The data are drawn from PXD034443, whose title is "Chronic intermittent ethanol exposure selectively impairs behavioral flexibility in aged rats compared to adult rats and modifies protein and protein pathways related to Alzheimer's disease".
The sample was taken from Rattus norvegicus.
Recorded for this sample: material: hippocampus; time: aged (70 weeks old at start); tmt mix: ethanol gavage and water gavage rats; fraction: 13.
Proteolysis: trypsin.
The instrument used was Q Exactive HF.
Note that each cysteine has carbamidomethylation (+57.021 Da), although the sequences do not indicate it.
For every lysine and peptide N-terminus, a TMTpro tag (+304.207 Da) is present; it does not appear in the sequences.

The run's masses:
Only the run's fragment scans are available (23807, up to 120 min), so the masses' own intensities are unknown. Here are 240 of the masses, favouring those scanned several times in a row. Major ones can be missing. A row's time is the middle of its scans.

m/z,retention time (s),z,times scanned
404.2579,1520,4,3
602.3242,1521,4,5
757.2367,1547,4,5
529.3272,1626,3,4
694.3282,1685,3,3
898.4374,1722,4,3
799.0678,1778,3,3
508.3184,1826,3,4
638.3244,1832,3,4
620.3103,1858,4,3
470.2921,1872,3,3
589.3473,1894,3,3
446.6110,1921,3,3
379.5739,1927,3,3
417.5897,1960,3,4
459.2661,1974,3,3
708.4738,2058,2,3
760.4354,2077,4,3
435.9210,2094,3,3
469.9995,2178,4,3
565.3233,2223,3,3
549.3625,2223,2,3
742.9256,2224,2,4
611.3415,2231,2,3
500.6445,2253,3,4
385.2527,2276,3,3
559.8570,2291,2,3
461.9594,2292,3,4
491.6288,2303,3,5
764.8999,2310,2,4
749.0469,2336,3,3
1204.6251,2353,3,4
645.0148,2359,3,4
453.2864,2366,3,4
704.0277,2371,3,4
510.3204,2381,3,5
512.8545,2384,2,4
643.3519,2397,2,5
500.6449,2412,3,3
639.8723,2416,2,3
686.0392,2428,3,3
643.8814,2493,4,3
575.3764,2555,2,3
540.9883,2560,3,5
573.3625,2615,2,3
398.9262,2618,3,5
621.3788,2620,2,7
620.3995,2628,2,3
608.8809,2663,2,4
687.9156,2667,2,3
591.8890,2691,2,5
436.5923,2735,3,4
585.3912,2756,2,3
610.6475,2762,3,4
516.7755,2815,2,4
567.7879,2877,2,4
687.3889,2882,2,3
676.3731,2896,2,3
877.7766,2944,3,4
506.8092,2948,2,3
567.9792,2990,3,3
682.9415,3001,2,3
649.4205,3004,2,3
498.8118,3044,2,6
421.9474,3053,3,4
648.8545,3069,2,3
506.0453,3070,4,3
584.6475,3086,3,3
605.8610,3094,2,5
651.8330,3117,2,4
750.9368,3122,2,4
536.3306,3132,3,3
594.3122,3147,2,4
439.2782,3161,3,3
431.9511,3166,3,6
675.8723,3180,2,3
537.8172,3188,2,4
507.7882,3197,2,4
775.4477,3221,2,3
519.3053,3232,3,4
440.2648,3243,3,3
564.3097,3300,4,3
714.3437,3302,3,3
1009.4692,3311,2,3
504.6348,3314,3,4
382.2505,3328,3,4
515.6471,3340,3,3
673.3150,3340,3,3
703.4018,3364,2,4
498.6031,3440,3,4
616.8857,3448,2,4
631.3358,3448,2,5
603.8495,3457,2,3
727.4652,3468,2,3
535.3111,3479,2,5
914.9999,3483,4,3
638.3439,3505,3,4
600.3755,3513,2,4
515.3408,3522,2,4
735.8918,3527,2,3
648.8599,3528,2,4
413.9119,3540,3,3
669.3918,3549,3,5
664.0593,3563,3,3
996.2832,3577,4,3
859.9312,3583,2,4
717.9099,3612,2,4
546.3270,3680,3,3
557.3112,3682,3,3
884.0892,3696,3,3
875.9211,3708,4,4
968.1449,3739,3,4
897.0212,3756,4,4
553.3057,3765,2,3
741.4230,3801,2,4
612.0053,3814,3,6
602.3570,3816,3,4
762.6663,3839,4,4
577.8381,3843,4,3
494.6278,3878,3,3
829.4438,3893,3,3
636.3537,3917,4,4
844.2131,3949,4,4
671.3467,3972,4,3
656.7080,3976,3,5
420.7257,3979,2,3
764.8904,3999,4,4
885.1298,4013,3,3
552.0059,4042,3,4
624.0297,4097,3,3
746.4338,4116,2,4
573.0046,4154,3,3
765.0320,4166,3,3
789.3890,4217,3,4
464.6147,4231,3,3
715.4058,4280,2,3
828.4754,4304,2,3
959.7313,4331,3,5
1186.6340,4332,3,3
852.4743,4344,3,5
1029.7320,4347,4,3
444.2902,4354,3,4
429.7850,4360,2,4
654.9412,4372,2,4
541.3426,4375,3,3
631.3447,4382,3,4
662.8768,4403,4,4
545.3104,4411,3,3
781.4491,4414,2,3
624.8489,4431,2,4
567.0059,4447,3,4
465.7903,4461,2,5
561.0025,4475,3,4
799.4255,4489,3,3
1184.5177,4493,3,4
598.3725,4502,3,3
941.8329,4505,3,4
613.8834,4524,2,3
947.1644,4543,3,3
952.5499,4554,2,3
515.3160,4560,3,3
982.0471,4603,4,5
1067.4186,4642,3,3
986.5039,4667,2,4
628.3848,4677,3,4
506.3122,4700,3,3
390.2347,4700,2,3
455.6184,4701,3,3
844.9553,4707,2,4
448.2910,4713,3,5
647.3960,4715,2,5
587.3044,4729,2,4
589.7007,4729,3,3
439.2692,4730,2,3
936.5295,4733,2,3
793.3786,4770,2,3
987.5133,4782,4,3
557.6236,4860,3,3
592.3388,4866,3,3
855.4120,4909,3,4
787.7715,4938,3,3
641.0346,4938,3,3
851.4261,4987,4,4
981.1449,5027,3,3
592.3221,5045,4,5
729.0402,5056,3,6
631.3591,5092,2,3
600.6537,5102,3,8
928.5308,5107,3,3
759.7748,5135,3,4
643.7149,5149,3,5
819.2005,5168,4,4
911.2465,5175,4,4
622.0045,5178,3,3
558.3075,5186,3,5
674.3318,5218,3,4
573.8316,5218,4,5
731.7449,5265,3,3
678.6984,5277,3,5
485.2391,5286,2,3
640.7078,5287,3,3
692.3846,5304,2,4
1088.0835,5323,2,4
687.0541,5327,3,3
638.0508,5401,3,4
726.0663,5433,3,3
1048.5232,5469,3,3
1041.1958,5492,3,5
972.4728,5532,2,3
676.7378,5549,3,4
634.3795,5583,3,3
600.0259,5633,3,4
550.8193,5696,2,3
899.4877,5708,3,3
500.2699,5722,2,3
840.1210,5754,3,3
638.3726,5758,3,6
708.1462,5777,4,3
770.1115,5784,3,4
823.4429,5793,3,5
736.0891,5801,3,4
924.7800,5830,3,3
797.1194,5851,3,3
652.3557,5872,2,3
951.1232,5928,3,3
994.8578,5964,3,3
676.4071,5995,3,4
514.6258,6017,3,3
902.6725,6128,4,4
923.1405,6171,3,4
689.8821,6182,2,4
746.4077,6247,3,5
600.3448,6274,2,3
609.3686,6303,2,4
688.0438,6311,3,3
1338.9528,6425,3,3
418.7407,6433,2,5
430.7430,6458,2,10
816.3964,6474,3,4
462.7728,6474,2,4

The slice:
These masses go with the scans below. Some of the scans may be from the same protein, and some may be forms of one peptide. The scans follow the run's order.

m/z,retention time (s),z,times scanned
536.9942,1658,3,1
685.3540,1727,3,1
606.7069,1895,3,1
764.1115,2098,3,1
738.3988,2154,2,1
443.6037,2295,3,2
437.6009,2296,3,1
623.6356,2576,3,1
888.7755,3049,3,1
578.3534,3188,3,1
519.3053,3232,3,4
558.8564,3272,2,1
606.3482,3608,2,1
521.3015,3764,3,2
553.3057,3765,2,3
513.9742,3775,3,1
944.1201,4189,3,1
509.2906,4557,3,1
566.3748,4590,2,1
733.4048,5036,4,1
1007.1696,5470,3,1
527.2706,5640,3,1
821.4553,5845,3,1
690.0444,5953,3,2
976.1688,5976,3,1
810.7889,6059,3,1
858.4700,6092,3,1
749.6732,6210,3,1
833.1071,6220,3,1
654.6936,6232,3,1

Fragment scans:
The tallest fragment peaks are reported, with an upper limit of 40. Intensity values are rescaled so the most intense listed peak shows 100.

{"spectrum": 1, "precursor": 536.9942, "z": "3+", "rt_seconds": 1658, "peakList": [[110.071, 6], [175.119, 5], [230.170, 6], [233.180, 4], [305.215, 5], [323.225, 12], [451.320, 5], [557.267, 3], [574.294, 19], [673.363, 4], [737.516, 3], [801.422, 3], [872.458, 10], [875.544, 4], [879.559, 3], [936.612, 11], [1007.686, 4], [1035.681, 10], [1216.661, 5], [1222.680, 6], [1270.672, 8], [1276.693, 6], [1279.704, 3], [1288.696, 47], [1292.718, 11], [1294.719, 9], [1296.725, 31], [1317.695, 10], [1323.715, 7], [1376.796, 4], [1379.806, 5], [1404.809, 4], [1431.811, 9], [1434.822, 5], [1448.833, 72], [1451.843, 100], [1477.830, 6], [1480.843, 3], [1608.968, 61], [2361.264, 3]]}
Ion assignments: 175.119: y1+, 305.215: whole tag, 557.267: y6-NH3+, 574.294: y6+, 673.363: y7+, 737.516: b1+, 801.422: y8+, 872.458: y9+, 936.612: b3+, 1007.686: a4+, 1035.681: b4+, 1608.968: precursor+
Proposed sequence: KAQVPSTGGR
Chance of being right: 90%
Source protein: Ubiquitin carboxyl-terminal hydrolase (Usp20, A6JU13)

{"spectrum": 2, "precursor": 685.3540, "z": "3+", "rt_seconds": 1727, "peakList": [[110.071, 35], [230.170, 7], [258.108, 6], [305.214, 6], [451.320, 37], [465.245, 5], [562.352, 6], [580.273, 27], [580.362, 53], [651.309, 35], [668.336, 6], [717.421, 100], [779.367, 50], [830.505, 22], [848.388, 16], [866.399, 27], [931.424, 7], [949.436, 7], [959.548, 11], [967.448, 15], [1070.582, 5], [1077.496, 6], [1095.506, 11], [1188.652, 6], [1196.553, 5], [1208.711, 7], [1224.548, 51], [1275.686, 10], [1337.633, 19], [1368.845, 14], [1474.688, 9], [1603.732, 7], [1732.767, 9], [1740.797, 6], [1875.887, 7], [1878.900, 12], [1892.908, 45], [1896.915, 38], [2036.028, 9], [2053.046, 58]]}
Ion assignments: 110.071: imm. H, 258.108: int. QE, 305.214: whole tag, 451.320: y1+, 465.245: b1+, 562.352: y2-H2O+, 580.273: b2+, 580.362: y2+, 651.309: b3+, 717.421: y3+, 779.367: b4+, 830.505: y4+, 848.388: b5-H2O+, 866.399: b5+, 949.436: b6-H2O+, 959.548: y5+, 967.448: b6+, 1070.582: y6-NH3+, 1077.496: b7-H2O+, 1095.506: b7+, 1188.652: y7+, 1196.553: a8+, 1224.548: b8+, 1275.686: y8+, 1337.633: b9+, 1474.688: b10+, 1603.732: b11+
Proposed sequence: CDAQSTQEIHEK
Chance of being right: 99%
Source protein: C-terminal-binding protein 1 (Ctbp1, Q9Z2F5) (or a close relative)

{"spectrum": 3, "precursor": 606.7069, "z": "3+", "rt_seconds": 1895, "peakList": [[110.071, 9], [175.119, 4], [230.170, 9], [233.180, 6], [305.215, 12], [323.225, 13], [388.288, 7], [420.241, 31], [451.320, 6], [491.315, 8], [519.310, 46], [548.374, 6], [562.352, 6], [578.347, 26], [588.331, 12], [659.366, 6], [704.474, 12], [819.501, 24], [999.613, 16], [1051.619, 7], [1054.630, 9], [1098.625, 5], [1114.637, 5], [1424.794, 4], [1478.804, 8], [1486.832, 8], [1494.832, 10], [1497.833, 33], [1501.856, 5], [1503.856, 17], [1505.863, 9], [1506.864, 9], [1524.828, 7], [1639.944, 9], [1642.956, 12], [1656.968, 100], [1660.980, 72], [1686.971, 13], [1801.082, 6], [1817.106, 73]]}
Ion assignments: 305.215: whole tag, 451.320: y1+, 548.374: y2+, 704.474: y3+, 819.501: y4+, 999.613: b3+, 1114.637: b4+
Proposed sequence: KFDDRPK
Chance of being right: 90%
Source protein: Nuclear FMR1 interacting protein 2 (Nufip2, D3ZC82)

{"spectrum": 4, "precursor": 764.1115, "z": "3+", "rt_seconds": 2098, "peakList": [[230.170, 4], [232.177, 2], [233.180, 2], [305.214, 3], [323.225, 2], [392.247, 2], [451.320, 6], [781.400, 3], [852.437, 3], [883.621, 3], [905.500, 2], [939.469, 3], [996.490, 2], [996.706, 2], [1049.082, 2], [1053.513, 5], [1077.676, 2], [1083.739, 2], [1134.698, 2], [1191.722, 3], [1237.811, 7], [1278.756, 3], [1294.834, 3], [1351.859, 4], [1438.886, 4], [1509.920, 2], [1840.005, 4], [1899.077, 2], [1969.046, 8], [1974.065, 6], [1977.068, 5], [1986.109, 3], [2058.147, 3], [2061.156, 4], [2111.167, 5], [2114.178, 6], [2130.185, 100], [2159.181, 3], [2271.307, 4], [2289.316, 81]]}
Ion assignments: 305.214: whole tag, 392.247: b1+, 451.320: y1+, 781.400: b6+, 852.437: b7+, 883.621: y2+, 939.469: b8+, 996.490: b9+, 996.706: y3+, 1053.513: b10+, 1083.739: y4+, 1237.811: y6+, 1294.834: y7+, 1351.859: y8+, 1438.886: y9+, 1509.920: y10+, 1840.005: b15+, 1899.077: y15+
Proposed sequence: SGGSSTASGGPGSLKK
Chance of being right: 99%
Source protein: Splicing factor, arginine/serine-rich 19 (Scaf1, Q63624)

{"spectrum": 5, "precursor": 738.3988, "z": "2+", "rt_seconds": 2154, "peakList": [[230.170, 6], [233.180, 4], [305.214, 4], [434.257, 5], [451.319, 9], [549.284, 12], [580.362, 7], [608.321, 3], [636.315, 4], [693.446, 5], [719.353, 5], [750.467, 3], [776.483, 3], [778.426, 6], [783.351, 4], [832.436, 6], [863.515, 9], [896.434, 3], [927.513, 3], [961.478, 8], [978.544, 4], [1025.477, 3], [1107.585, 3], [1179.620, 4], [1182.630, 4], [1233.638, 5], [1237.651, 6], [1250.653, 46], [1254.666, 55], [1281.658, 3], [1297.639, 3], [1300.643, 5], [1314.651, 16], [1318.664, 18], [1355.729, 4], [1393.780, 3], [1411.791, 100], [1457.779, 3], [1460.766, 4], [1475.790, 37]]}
Ion assignments: 305.214: whole tag, 434.257: b1+, 451.319: y1+, 549.284: b2+, 580.362: y2+, 608.321: a3+, 636.315: b3+, 693.446: y3+, 719.353: b4-CH4SO+, 776.483: y4-CH4SO+, 783.351: b4+, 832.436: b5-CH4SO+, 863.515: y5-CH4SO+, 896.434: b5+, 927.513: y5+, 961.478: b6-CH4SO+, 978.544: y6-CH4SO+, 1025.477: b6+, 1475.790: precursor+
Proposed sequence: EDSM[Oxidation]IEK
Chance of being right: 85%
Runners-up: anything else (prob. 15%)
Source protein: Mitochondrial proton/calcium exchanger protein (Letm1, Q5XIN6)

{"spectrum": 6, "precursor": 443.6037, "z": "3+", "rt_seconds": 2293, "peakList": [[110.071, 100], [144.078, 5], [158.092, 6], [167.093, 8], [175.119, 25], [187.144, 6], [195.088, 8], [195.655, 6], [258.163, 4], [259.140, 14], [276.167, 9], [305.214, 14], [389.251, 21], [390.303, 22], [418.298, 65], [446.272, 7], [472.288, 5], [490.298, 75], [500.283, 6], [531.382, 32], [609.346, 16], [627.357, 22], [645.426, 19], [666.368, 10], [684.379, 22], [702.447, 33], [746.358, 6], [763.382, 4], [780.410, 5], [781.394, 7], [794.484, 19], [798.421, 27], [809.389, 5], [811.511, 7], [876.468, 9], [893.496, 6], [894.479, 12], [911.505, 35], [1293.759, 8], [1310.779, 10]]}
Ion assignments: 110.071: imm. H, 158.092: y1-NH3+, 167.093: int. GH-CO, 175.119: y1+, 195.088: int. GH, 259.140: y2-NH3+, 276.167: y2+, 305.214: whole tag, 389.251: y3+, 390.303: a1+, 418.298: b1+, 472.288: y4-H2O+, 490.298: y4+, 531.382: b2+, 609.346: y5-H2O+, 627.357: y5+, 645.426: b3+, 666.368: y6-H2O+, 684.379: y6+, 702.447: b4+, 780.410: y7-H2O+, 781.394: y7-NH3+, 798.421: y7+, 893.496: y8-H2O+, 894.479: y8-NH3+, 911.505: y8+
Proposed sequence: ILNGHTLTR
Chance of being right: 99%
Source protein: Mitochondrial proton/calcium exchanger protein (Letm1, Q5XIN6)

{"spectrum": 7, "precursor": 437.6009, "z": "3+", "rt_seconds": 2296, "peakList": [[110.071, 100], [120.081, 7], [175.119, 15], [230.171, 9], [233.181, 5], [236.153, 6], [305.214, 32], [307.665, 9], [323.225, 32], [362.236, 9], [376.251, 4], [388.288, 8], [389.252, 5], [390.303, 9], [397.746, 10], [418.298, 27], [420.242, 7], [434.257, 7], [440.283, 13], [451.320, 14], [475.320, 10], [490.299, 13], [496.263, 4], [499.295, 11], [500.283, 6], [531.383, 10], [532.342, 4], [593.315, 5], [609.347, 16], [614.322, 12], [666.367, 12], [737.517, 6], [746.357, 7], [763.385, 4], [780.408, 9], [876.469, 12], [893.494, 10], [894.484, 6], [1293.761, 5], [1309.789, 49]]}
Ion assignments: 110.071: imm. H, 175.119: y1+, 305.214: whole tag, 389.252: y3+, 390.303: a1+, 418.298: b1+, 531.383: b2+, 609.347: y5+, 666.367: y6+, 763.385: y7-NH3+, 780.408: y7+, 876.469: y8-NH3+, 893.494: y8+
Proposed sequence: ILNGHT[Dehydrated]LTR
Chance of being right: 30%
Runners-up: anything else (prob. 70%)
Source protein: Mitochondrial proton/calcium exchanger protein (Letm1, Q5XIN6), if the peptide is right

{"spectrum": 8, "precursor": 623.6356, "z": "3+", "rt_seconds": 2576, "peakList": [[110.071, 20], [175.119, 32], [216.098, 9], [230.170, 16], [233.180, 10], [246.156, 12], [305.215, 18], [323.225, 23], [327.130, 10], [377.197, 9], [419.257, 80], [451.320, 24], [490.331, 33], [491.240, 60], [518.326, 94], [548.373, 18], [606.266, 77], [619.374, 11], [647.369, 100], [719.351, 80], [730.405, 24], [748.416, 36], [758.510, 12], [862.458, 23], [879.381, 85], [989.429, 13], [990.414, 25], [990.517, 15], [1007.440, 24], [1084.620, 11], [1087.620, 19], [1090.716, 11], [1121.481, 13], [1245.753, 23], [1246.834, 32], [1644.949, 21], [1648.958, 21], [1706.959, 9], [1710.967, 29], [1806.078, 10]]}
Ion assignments: 175.119: y1+, 216.098: int. TN, 246.156: y2+, 305.215: whole tag, 377.197: y3+, 419.257: b1+, 490.331: a2+, 491.240: y4+, 518.326: b2+, 606.266: y5+, 619.374: a3+, 647.369: b3+, 719.351: y6+, 730.405: b4-H2O+, 748.416: b4+, 862.458: b5+, 879.381: y7+, 989.429: y8-H2O+, 990.414: y8-NH3+, 990.517: b6+, 1007.440: y8+, 1121.481: y9+
Proposed sequence: NVETNQCLDNMAR
Chance of being right: 99%
Source protein: Polypeptide N-acetylgalactosaminyltransferase 1 (Galnt1, Q10473)

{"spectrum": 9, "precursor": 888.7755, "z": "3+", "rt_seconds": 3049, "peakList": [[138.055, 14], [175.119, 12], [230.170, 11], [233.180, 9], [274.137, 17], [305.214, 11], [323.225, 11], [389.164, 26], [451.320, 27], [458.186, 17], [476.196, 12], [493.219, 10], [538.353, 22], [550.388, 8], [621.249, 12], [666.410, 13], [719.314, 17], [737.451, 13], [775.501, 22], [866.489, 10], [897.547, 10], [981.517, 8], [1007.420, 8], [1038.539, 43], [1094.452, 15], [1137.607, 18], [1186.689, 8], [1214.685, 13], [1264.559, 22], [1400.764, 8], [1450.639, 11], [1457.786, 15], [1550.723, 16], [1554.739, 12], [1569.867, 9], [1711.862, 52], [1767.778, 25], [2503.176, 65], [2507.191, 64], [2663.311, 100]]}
Ion assignments: 175.119: y1+, 305.214: whole tag, 476.196: y4-NH3+, 493.219: y4+, 719.314: y6+, 897.547: b2+, 1007.420: y9+, 1094.452: y10+, 1186.689: a5+, 1214.685: b5+, 1264.559: y12+, 1400.764: b6+, 1450.639: y13+, 1457.786: b7+, 1767.778: y16+
Proposed sequence: CKPGYWGLSSSNPEGCTR
Chance of being right: 99%
Source protein: Laminin subunit alpha-5 (Lama5, F1MAN8)

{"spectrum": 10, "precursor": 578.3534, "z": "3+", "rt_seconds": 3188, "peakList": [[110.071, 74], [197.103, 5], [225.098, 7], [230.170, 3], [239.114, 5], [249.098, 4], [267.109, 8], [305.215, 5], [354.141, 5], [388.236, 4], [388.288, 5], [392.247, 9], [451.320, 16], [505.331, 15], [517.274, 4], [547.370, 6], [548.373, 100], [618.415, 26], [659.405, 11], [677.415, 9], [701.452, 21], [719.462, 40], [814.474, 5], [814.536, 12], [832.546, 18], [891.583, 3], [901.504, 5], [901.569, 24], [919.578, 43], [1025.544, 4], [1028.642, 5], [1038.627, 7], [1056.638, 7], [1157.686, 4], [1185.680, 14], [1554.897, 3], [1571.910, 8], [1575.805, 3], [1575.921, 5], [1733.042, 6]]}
Ion assignments: 110.071: imm. H, 197.103: int. SH-CO, 225.098: int. SH, 239.114: int. HE-CO, 249.098: int. HE-H2O, 267.109: int. HE, 305.215: whole tag, 354.141: int. SHE, 392.247: b1+, 451.320: y1+, 505.331: b2+, 548.373: y2+, 618.415: b3+, 659.405: y3-H2O+, 677.415: y3+, 701.452: b4-H2O+, 719.462: b4+, 814.474: y4+, 814.536: b5-H2O+, 832.546: b5+, 891.583: a6+, 901.504: y5+, 901.569: b6-H2O+, 919.578: b6+, 1028.642: a7+, 1038.627: b7-H2O+, 1056.638: b7+, 1157.686: a8+, 1185.680: b8+, 1733.042: precursor+
Proposed sequence: SILTLSHEPK
Chance of being right: 99%
Source protein: E3 ubiquitin-protein ligase HUWE1 (Huwe1, P51593)

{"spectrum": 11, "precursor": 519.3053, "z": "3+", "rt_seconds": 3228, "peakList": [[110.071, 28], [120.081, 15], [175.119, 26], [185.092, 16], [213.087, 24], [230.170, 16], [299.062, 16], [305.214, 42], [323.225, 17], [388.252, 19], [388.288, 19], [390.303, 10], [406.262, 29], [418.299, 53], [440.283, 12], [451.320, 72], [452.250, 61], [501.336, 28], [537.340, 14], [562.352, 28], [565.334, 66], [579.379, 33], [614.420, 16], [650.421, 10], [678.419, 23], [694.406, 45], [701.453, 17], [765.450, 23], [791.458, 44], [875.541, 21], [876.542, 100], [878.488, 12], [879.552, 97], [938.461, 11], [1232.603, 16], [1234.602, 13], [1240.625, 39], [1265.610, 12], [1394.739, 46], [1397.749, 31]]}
Ion assignments: 305.214: whole tag, 451.320: y1+, 452.250: b1+, 501.336: b2-CH4SO+, 537.340: a2+, 562.352: y2-NH3+, 565.334: b2+, 579.379: y2+, 614.420: b3-CH4SO+, 650.421: a3+, 678.419: b3+, 694.406: y3+, 701.453: b4-CH4SO+, 765.450: b4+, 791.458: y4+, 878.488: y5+
Proposed sequence: M[Oxidation]LLSPDQK
Chance of being right: 99%
Source protein: Hepatic and glial cell adhesion molecule (Hepacam, A0A8I6B3X3)

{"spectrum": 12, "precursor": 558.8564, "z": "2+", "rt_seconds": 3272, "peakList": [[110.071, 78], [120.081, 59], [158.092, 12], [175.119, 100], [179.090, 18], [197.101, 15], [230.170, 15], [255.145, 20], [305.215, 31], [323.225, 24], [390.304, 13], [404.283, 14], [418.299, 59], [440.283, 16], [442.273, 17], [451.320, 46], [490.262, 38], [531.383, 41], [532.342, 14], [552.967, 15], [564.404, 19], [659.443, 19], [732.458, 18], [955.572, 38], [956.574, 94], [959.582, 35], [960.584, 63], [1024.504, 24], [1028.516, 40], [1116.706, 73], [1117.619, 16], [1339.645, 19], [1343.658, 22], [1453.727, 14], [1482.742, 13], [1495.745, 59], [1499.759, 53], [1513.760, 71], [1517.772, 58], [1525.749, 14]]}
Ion assignments: 158.092: y1-NH3+, 175.119: y1+, 255.145: y2-NH3+, 305.215: whole tag, 404.283: b1+, 532.342: b2+, 732.458: b4+, 1116.706: precursor+
Proposed sequence: VQLSLPR
Chance of being right: 55%
Runners-up: anything else (prob. 45%)

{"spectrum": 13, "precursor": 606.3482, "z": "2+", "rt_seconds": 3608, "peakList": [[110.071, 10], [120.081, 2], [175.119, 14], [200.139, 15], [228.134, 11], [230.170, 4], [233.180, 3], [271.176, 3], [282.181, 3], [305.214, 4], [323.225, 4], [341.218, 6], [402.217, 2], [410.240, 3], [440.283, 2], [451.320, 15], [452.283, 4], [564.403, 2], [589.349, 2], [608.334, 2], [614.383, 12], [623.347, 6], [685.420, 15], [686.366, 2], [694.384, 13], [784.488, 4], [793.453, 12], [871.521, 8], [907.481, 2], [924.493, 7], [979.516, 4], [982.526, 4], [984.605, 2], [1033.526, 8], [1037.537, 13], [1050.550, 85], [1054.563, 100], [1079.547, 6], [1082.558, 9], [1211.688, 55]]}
Ion assignments: 120.081: imm. F, 175.119: y1+, 271.176: y2-NH3+, 305.214: whole tag, 402.217: y3-NH3+, 589.349: y5+, 623.347: b3+, 686.366: y6-NH3+, 694.384: b4+, 793.453: b5+, 924.493: b6+, 1211.688: precursor+
Proposed sequence: GFNAVMIR
Chance of being right: 90%
Source protein: Mitochondrial carnitine/acylcarnitine carrier protein (Slc25a20, P97521)

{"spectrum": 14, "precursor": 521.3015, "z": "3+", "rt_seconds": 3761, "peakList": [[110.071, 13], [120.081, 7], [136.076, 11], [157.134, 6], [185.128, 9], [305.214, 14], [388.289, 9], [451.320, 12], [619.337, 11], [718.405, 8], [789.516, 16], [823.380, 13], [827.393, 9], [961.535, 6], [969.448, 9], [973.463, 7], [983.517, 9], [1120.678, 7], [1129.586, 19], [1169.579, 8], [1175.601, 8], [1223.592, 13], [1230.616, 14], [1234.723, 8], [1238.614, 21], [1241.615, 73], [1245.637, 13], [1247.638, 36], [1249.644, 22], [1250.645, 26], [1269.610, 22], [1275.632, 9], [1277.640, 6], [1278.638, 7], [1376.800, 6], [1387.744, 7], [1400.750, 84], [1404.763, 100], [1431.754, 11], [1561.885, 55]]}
Ion assignments: no ion series assigned
Proposed sequence: no confident match

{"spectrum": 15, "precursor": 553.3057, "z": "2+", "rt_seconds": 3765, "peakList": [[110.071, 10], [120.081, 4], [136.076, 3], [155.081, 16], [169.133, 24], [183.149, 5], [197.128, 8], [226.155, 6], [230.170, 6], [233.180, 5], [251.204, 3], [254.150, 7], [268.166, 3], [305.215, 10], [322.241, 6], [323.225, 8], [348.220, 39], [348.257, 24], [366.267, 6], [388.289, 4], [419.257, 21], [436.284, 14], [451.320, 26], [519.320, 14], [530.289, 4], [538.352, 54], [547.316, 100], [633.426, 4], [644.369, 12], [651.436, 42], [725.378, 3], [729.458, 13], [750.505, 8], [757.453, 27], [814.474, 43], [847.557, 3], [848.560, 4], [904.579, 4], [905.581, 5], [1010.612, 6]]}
Ion assignments: no ion series assigned
Proposed sequence: unassigned

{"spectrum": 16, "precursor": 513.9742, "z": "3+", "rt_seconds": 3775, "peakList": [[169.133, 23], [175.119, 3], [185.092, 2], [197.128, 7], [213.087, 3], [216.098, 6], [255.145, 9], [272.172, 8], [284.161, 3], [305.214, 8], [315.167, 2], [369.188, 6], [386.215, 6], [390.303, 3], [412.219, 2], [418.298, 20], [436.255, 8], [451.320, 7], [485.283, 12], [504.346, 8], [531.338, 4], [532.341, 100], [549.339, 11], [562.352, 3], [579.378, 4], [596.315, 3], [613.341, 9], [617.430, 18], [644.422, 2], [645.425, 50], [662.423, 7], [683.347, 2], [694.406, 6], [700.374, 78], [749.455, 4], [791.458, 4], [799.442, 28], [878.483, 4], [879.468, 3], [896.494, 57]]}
Against scan 11, this peptide measures about 15.99 Da lighter. Shared peaks include that scan's y1+, y2+, y3+, y4+ and y5+. Shifted by that mass: scan 11's b1+ to 436.255, b2+ to 549.339, b3+ to 662.423, b4+ to 749.455.
Ion assignments: 305.214: whole tag, 436.255: b1+, 451.320: y1+, 549.339: b2+, 562.352: y2-NH3+, 579.378: y2+, 662.423: b3+, 694.406: y3+, 749.455: b4+, 791.458: y4+, 878.483: y5+
Proposed sequence: MLLSPDQK
Chance of being right: 90%
Source protein: Hepatic and glial cell adhesion molecule (Hepacam, A0A8I6B3X3)

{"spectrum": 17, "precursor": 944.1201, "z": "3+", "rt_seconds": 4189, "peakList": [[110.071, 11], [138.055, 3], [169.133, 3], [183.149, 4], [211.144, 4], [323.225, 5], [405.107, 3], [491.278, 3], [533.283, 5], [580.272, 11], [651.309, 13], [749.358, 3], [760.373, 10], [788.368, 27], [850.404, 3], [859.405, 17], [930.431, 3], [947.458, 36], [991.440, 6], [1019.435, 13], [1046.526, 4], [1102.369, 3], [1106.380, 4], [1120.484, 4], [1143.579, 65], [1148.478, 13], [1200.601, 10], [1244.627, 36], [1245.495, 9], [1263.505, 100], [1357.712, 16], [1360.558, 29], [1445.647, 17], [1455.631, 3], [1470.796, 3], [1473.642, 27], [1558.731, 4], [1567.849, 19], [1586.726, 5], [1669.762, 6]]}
Ion assignments: 110.071: imm. H, 183.149: int. PL-CO, 211.144: int. PL, 405.107: int. CED, 533.283: y4+, 580.272: b2+, 651.309: b3+, 749.358: y6+, 760.373: a4+, 788.368: b4+, 850.404: y7+, 859.405: b5+, 930.431: y8-NH3+, 947.458: y8+, 991.440: a6+, 1019.435: b6+, 1046.526: y9+, 1120.484: a7+, 1143.579: y10+, 1148.478: b7+, 1244.627: y11+, 1245.495: b8-H2O+, 1263.505: b8+, 1357.712: y12+, 1360.558: b9+, 1445.647: a10+, 1455.631: b10-H2O+, 1470.796: y13+, 1473.642: b10+, 1558.731: a11+, 1567.849: y14+, 1586.726: b11+, 1669.762: b12-H2O+
Proposed sequence: CDAHACEDPLITPVPTSENPFR
Chance of being right: 99%
Source protein: Guanine nucleotide-binding protein subunit gamma (Gng3, A6HZV1)

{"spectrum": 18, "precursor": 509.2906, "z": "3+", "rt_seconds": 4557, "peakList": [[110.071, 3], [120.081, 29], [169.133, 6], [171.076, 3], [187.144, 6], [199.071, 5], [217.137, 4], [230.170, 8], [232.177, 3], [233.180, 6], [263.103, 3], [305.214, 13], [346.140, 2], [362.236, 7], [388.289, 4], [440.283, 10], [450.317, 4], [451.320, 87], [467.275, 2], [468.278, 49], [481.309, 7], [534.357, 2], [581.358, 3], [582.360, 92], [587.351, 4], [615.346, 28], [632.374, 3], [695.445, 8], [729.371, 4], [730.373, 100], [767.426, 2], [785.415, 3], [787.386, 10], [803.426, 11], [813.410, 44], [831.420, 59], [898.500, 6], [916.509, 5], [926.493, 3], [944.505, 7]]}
Ion assignments: 120.081: imm. F, 263.103: int. FD, 305.214: whole tag, 440.283: a1+, 451.320: y1+, 468.278: b1+, 582.360: y2+, 587.351: a2+, 615.346: b2+, 695.445: y3+, 730.373: b3+, 803.426: a4+, 813.410: b4-H2O+, 831.420: b4+, 916.509: a5+, 926.493: b5-H2O+, 944.505: b5+
Proposed sequence: YFDTLMK
Chance of being right: 99%
Source protein: IQ motif containing GTPase activating protein 2 (Iqgap2, A0A8I6AM38)

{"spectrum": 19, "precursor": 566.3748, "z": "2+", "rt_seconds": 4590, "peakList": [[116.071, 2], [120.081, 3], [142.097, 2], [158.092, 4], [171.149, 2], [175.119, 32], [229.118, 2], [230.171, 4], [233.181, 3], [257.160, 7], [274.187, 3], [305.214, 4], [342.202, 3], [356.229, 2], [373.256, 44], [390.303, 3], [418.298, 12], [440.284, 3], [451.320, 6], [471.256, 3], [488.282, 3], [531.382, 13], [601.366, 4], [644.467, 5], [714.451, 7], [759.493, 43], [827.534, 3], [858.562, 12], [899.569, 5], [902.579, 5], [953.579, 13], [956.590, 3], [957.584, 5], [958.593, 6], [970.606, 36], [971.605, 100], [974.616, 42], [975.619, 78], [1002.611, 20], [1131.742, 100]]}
Ion assignments: 158.092: y1-NH3+, 175.119: y1+, 257.160: y2-NH3+, 274.187: y2+, 305.214: whole tag, 342.202: int. IID, 356.229: y3-NH3+, 373.256: y3+, 390.303: a1+, 418.298: b1+, 471.256: y4-NH3+, 488.282: y4+, 531.382: b2+, 601.366: y5+, 644.467: b3+, 714.451: y6+, 759.493: b4+, 858.562: b5+, 1131.742: precursor+
Proposed sequence: LIIDVVR
Chance of being right: 99%
Source protein: IQ motif containing GTPase activating protein 2 (Iqgap2, A0A8I6AM38)

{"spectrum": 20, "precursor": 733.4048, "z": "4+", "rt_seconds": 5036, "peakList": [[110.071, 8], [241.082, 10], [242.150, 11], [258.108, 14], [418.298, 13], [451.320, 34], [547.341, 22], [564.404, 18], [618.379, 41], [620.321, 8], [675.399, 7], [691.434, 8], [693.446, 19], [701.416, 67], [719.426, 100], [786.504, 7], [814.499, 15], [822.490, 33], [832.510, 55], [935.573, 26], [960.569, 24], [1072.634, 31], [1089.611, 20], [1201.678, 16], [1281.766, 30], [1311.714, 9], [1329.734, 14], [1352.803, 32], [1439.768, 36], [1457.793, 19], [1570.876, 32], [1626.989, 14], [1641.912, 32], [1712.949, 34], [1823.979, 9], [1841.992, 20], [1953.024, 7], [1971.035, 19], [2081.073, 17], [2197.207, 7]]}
Ion assignments: 110.071: imm. H, 242.150: int. LQ, 258.108: int. QE, 418.298: b1+, 451.320: y1+, 547.341: b2+, 564.404: y2+, 618.379: b3+, 691.434: a4+, 693.446: y3+, 701.416: b4-H2O+, 719.426: b4+, 814.499: b5-H2O+, 822.490: y4+, 832.510: b5+, 935.573: y5+, 960.569: b6+, 1072.634: y6+, 1089.611: b7+, 1201.678: y7+, 1311.714: y8-H2O+, 1329.734: y8+, 1457.793: y9+, 1570.876: y10+, 1641.912: y11+, 1712.949: y12+, 1823.979: y13-H2O+, 1841.992: y13+, 1953.024: y14-H2O+, 1971.035: y14+, 2081.073: y15-H2O+
Proposed sequence: LEATLQEEAAIQQEHLEELK
Chance of being right: 99%
Source protein: Mitochondrial proton/calcium exchanger protein (Letm1, Q5XIN6)

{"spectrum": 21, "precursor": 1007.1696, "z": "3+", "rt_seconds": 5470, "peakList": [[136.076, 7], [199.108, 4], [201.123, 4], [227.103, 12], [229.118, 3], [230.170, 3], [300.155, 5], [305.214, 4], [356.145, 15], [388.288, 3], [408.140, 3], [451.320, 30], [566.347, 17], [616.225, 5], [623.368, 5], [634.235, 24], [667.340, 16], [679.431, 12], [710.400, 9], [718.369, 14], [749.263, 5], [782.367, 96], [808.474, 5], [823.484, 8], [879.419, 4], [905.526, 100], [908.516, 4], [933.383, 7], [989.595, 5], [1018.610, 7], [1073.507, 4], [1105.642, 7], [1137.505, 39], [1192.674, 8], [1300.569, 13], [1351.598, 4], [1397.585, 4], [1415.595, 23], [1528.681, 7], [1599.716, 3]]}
Ion assignments: 136.076: imm. Y, 199.108: int. PE-CO, 201.123: int. LS, 227.103: int. PE, 229.118: int. DL, 300.155: int. DLA, 305.214: whole tag, 356.145: int. PEE, 408.140: int. EYD, 451.320: y1+, 566.347: y2+, 634.235: int. PEEYD, 667.340: b4+, 679.431: y3+, 718.369: b5-CH4SO+, 782.367: b5+, 808.474: y4+, 879.419: b6+, 905.526: y5+, 1018.610: y6+, 1073.507: b8-CH4SO+, 1105.642: y7+, 1137.505: b8+, 1192.674: y8+, 1300.569: b9+, 1351.598: b10-CH4SO+, 1397.585: b10-H2O+, 1415.595: b10+, 1528.681: b11+, 1599.716: b12+
Proposed sequence: GM[Oxidation]SADPEEYDLADLSSLPEIDK
Chance of being right: 99%
Source protein: NADPH--cytochrome P450 reductase (Por, P00388)

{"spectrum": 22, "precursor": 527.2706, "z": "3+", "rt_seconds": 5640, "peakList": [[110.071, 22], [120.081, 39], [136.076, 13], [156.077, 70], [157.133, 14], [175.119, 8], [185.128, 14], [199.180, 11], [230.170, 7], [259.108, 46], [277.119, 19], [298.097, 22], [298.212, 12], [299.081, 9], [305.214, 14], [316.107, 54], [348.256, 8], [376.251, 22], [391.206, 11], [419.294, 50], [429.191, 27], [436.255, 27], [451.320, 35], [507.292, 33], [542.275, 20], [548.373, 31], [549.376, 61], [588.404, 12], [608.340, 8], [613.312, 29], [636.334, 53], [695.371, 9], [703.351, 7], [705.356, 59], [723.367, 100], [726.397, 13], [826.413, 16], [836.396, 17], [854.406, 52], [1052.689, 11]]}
Ion assignments: 110.071: imm. H, 156.077: y1+, 157.133: int. LA-CO, 185.128: int. LA, 298.097: y2-H2O+, 298.212: int. LAI, 305.214: whole tag, 316.107: y2+, 429.191: y3+, 436.255: b1+, 507.292: b2+, 542.275: y4+, 608.340: a3+, 613.312: y5+, 636.334: b3+, 695.371: a4+, 705.356: b4-H2O+, 723.367: b4+, 726.397: y6+, 826.413: a5+, 836.396: b5-H2O+, 854.406: b5+
Proposed sequence: MAESMLAILCH
Chance of being right: 99%
Source protein: E3 ubiquitin-protein ligase HUWE1 (Huwe1, P51593)

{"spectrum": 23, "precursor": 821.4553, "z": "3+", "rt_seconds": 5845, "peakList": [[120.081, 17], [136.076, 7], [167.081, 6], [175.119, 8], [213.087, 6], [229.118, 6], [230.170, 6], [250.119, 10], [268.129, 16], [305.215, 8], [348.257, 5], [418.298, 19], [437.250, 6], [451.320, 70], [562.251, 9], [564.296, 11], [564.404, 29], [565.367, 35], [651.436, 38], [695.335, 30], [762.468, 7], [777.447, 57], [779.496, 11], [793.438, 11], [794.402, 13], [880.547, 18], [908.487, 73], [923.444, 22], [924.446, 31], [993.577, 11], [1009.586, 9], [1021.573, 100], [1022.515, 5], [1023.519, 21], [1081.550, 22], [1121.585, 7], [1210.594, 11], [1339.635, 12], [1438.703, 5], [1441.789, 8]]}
Ion assignments: 120.081: imm. F, 213.087: int. PN[Deamidated], 305.215: whole tag, 418.298: b1+, 451.320: y1+, 562.251: int. PSTFE, 564.404: y2+, 565.367: b2+, 651.436: y3+, 762.468: y4-NH3+, 777.447: b4+, 779.496: y4+, 880.547: y5+, 908.487: b5+, 993.577: a6+, 1009.586: y6+, 1021.573: b6+, 1441.789: y10+
Proposed sequence: LFPN[Deamidated]MLPSTFETQSIK
Chance of being right: 98%
Source protein: Mitochondrial proton/calcium exchanger protein (Letm1, Q5XIN6)

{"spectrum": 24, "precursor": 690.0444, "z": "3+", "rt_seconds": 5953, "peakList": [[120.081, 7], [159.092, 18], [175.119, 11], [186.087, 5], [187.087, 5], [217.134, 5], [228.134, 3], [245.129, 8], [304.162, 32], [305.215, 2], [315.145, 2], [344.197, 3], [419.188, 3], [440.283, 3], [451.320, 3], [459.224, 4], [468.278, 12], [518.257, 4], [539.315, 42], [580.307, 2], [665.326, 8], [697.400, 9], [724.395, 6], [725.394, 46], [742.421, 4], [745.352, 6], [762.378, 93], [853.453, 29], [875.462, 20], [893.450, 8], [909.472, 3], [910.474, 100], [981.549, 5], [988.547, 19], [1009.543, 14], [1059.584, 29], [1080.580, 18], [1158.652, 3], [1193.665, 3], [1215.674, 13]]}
Ion assignments: 120.081: imm. F, 159.092: imm. W, 175.119: y1+, 186.087: int. QG, 217.134: int. PF-CO, 228.134: int. GVA, 245.129: int. PF, 304.162: y2+, 305.215: whole tag, 315.145: int. WQ, 344.197: int. PFV, 419.188: y3+, 440.283: a1+, 459.224: int. PFVD, 468.278: b1+, 518.257: y4+, 539.315: b2+, 665.326: y5+, 697.400: a3+, 725.394: b3+, 745.352: y6-NH3+, 762.378: y6+, 853.453: b4+, 875.462: y7+, 893.450: b5-NH3+, 910.474: b5+, 981.549: a6+, 988.547: y8+, 1009.543: b6+, 1059.584: y9+, 1080.580: b7+, 1158.652: y10+, 1193.665: b8+, 1215.674: y11+
Proposed sequence: YAWQGVALLPFVDER
Chance of being right: 99%
Source protein: 5'-3' exoribonuclease (Xrn2, A6K799)

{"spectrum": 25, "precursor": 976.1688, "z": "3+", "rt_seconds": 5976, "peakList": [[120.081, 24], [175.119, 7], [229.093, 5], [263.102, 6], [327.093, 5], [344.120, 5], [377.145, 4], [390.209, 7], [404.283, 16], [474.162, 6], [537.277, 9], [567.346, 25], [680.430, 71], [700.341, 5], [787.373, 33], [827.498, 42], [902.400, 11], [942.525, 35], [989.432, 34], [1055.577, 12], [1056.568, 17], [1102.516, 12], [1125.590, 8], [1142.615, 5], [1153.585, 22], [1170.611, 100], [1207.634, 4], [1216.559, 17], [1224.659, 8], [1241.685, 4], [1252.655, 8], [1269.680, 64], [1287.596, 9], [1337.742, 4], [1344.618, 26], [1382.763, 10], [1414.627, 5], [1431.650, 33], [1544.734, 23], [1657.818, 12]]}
Ion assignments: 120.081: imm. F, 175.119: y1+, 229.093: int. NN, 263.102: int. FD, 344.120: int. DNN, 377.145: int. FDN, 390.209: y3+, 404.283: b1+, 537.277: y4+, 567.346: b2+, 680.430: b3+, 700.341: y5+, 787.373: y6+, 827.498: b4+, 902.400: y7+, 942.525: b5+, 989.432: y8+, 1056.568: b6+, 1102.516: y9+, 1142.615: a7+, 1153.585: b7-NH3+, 1170.611: b7+, 1216.559: y10+, 1241.685: a8+, 1252.655: b8-NH3+, 1269.680: b8+, 1287.596: y11+, 1344.618: y12+, 1382.763: b9+, 1414.627: y13-NH3+, 1431.650: y13+, 1544.734: y14+, 1657.818: y15+
Proposed sequence: VYLFDNNVILSGANLSDSYFTNR
Chance of being right: 99%
Source protein: CDP-diacylglycerol--glycerol-3-phosphate 3-phosphatidyltransferase (Pgs1, A6HL41)

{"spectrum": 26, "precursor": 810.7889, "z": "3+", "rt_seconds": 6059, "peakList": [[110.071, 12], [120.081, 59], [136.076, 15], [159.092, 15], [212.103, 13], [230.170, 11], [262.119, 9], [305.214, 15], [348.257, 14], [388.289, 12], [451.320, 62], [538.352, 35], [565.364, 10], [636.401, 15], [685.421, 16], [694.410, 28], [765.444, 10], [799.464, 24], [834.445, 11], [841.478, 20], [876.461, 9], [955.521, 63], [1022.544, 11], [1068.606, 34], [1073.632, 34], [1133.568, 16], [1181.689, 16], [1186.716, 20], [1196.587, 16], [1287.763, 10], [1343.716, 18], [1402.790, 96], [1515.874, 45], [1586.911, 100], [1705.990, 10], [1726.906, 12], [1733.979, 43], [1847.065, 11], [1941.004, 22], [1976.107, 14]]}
Ion assignments: 120.081: imm. F, 305.214: whole tag, 451.320: y1+, 565.364: y2+, 636.401: y3+, 694.410: b3+, 765.444: y4+, 841.478: b4+, 955.521: b5+, 1022.544: y7+, 1068.606: b6+, 1133.568: y8-NH3+, 1181.689: b7+
Proposed sequence: EIFFNILVQGAEEANK
Chance of being right: 99%
Source protein: Protein OS-9 (Os9, Q5RKH6)

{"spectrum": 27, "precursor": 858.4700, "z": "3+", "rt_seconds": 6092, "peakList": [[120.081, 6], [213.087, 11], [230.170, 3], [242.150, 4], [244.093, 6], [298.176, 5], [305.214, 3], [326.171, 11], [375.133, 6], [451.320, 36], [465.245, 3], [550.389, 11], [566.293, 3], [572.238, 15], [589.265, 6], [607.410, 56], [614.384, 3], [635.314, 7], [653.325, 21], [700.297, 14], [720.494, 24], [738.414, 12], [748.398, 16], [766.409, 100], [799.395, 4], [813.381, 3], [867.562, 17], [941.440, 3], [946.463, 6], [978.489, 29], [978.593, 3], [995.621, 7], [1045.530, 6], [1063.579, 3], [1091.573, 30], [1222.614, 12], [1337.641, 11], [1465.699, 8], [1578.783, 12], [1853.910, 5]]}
Ion assignments: 120.081: imm. F, 213.087: int. PD, 242.150: int. QL, 244.093: int. DQ, 298.176: int. SIP, 305.214: whole tag, 326.171: int. IPD, 375.133: int. MDQ, 451.320: y1+, 465.245: b1+, 550.389: y2+, 566.293: b2+, 572.238: int. PDIMD, 607.410: y3+, 635.314: b3-H2O+, 653.325: b3+, 700.297: int. PDIMDQ, 720.494: y4+, 738.414: a4+, 748.398: b4-H2O+, 766.409: b4+, 867.562: y5+, 978.489: b6+, 978.593: y6-NH3+, 995.621: y6+, 1063.579: a7+, 1091.573: b7+, 1222.614: b8+, 1337.641: b9+, 1465.699: b10+, 1578.783: b11+, 1853.910: b13+
Proposed sequence: CTSIPDIMDQLQFIGVK
Chance of being right: 99%
Source protein: Monooxygenase, DBH-like 1 (Moxd1, A0ABK0LIP5)

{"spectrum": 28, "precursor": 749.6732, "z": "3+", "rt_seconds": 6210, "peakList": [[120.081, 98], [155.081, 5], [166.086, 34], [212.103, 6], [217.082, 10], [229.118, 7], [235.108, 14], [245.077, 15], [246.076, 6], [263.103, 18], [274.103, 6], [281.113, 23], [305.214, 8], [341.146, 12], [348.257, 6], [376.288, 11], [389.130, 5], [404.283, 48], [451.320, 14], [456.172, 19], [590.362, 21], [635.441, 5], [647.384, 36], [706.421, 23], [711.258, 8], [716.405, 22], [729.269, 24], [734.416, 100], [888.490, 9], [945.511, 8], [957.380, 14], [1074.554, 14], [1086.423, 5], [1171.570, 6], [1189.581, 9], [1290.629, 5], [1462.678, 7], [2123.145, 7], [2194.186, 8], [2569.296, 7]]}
Ion assignments: 120.081: imm. F, 155.081: int. PG, 166.086: y1+, 212.103: int. PGG, 217.082: int. DT, 229.118: int. DL, 245.077: int. ED, 263.103: y2-H2O+, 274.103: int. DTG, 281.113: y2+, 305.214: whole tag, 341.146: int. PGGE, 376.288: a1+, 389.130: int. DTGD, 404.283: b1+, 456.172: int. PGGED, 590.362: b2+, 647.384: b3+, 706.421: a4+, 716.405: b4-H2O+, 734.416: b4+, 888.490: b6+, 945.511: b7+, 957.380: y8+, 1074.554: b8+, 1171.570: b9-H2O+, 1189.581: b9+, 1290.629: b10+, 1462.678: b12+
Proposed sequence: VWGSPGGEDTGDLDEFDF
Chance of being right: 99%
Source protein: Protein OS-9 (Os9, Q5RKH6)

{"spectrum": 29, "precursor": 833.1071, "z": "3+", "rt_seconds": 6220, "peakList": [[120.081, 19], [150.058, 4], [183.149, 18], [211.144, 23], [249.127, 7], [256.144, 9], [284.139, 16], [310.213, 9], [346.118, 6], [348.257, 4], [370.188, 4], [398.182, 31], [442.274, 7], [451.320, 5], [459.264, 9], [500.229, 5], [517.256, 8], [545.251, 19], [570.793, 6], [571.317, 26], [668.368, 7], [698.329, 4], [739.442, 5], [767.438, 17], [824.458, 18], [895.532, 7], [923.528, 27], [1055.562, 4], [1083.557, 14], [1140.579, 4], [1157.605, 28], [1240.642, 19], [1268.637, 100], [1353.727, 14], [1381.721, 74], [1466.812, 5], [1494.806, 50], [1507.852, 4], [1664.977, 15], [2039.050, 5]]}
Ion assignments: 120.081: imm. F, 150.058: y1+, 183.149: int. IP-CO, 211.144: int. IP, 249.127: y2+, 256.144: int. PW-CO, 284.139: int. PW, 310.213: int. PLV, 346.118: int. CGQ, 398.182: int. PWN, 442.274: b1+, 459.264: y4+, 545.251: int. PWNF, 570.793: b8++, 571.317: b2+, 668.368: b3+, 739.442: a4+, 767.438: b4+, 824.458: b5+, 895.532: a6+, 923.528: b6+, 1055.562: a7+, 1083.557: b7+, 1140.579: b8+, 1240.642: a9+, 1268.637: b9+, 1353.727: a10+, 1381.721: b10+, 1466.812: a11+, 1494.806: b11+, 2039.050: b15+
Proposed sequence: HEPVGVCGQIIPWNFPLVM
Chance of being right: 99%
Source protein: Aldehyde dehydrogenase X, mitochondrial (Aldh1b1, Q66HF8)

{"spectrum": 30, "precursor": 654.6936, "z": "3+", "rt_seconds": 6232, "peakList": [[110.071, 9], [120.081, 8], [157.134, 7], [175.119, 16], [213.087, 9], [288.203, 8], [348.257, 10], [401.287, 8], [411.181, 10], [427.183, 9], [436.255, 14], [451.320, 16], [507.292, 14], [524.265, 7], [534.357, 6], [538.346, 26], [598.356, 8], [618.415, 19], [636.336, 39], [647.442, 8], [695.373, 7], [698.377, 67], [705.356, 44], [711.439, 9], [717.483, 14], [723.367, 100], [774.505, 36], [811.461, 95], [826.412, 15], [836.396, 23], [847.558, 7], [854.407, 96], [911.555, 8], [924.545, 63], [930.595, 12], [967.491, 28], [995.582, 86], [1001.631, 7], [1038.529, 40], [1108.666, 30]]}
Relative to scan 22, this peptide measures about 382.27 Da heavier. The peaks in common include scan 22's b1+, b2+, b3+, b4+ and b5+. Moved by the same mass: scan 22's y1+ to 538.346 (y4+ here), y2+ to 698.377 (y5+ here), y3+ to 811.461 (y6+ here), y4+ to 924.545 (y7+ here), y5+ to 995.582 (y8+ here).
Ion assignments: 110.071: imm. H, 175.119: y1+, 288.203: y2+, 401.287: y3+, 411.181: int. LCH, 436.255: b1+, 507.292: b2+, 524.265: int. ILCH, 538.346: y4+, 636.336: b3+, 695.373: a4+, 698.377: y5+, 705.356: b4-H2O+, 723.367: b4+, 811.461: y6+, 826.412: a5+, 836.396: b5-H2O+, 854.407: b5+, 924.545: y7+, 967.491: b6+, 995.582: y8+, 1038.529: b7+, 1108.666: y9+
Proposed sequence: MAESMLAILCHILR
Chance of being right: 99%
Source protein: E3 ubiquitin-protein ligase HUWE1 (Huwe1, P51593)

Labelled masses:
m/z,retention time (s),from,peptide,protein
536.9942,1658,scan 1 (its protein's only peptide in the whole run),KAQVPSTGGR,Usp20 (rests on one peptide)
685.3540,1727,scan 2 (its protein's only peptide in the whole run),CDAQSTQEIHEK,Ctbp1 (or a close relative) (rests on one peptide)
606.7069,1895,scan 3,KFDDRPK,Nufip2
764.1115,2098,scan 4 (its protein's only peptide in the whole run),SGGSSTASGGPGSLKK,Scaf1 (rests on one peptide)
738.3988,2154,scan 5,EDSM[Oxidation]IEK,Letm1
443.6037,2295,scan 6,ILNGHTLTR,Letm1
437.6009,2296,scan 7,ILNGHT[Dehydrated]LTR (only a guess),"Letm1, if the peptide is right"
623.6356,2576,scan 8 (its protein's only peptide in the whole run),NVETNQCLDNMAR,Galnt1 (rests on one peptide)
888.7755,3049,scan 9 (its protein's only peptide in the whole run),CKPGYWGLSSSNPEGCTR,Lama5 (rests on one peptide)
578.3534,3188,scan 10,SILTLSHEPK,Huwe1
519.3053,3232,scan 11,M[Oxidation]LLSPDQK,Hepacam
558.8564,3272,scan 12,VQLSLPR (uncertain),-
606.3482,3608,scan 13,GFNAVMIR,Slc25a20
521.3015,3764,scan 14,not assigned,-
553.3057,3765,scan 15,not assigned,-
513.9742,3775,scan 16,MLLSPDQK,Hepacam
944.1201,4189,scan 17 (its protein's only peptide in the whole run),CDAHACEDPLITPVPTSENPFR,Gng3 (rests on one peptide)
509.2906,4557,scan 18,YFDTLMK,Iqgap2
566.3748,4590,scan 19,LIIDVVR,Iqgap2
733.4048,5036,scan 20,LEATLQEEAAIQQEHLEELK,Letm1
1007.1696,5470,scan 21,GM[Oxidation]SADPEEYDLADLSSLPEIDK,Por
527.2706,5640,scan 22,MAESMLAILCH,Huwe1
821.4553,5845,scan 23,LFPN[Deamidated]MLPSTFETQSIK,Letm1
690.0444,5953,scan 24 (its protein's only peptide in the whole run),YAWQGVALLPFVDER,Xrn2 (rests on one peptide)
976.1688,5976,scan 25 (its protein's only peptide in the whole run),VYLFDNNVILSGANLSDSYFTNR,Pgs1 (rests on one peptide)
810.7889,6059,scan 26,EIFFNILVQGAEEANK,Os9
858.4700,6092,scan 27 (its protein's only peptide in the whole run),CTSIPDIMDQLQFIGVK,Moxd1 (rests on one peptide)
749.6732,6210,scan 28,VWGSPGGEDTGDLDEFDF,Os9
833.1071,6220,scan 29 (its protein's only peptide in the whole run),HEPVGVCGQIIPWNFPLVM,Aldh1b1 (rests on one peptide)
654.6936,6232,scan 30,MAESMLAILCHILR,Huwe1

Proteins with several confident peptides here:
- Scans 5, 6, 20 and 23: 4 peptides of Mitochondrial proton/calcium exchanger protein (Letm1, Q5XIN6). These scans cover residues 115-121, 184-192, 230-245 and 465-484 of its 739 residues. Scan 7 may belong here too.
- Scans 10, 22 and 30: 3 peptides of E3 ubiquitin-protein ligase HUWE1 (Huwe1, P51593). These scans cover residues 906-915 and 1345-1358 of its 4454 residues.
- Scans 18 and 19: 2 peptides of IQ motif containing GTPase activating protein 2 (Iqgap2, A0A8I6AM38). These scans cover residues 579-585 and 1306-1312 of its 1575 residues.
- Scans 26 and 28: 2 peptides of Protein OS-9 (Os9, Q5RKH6). These scans cover residues 619-634 and 649-666 of its 666 residues.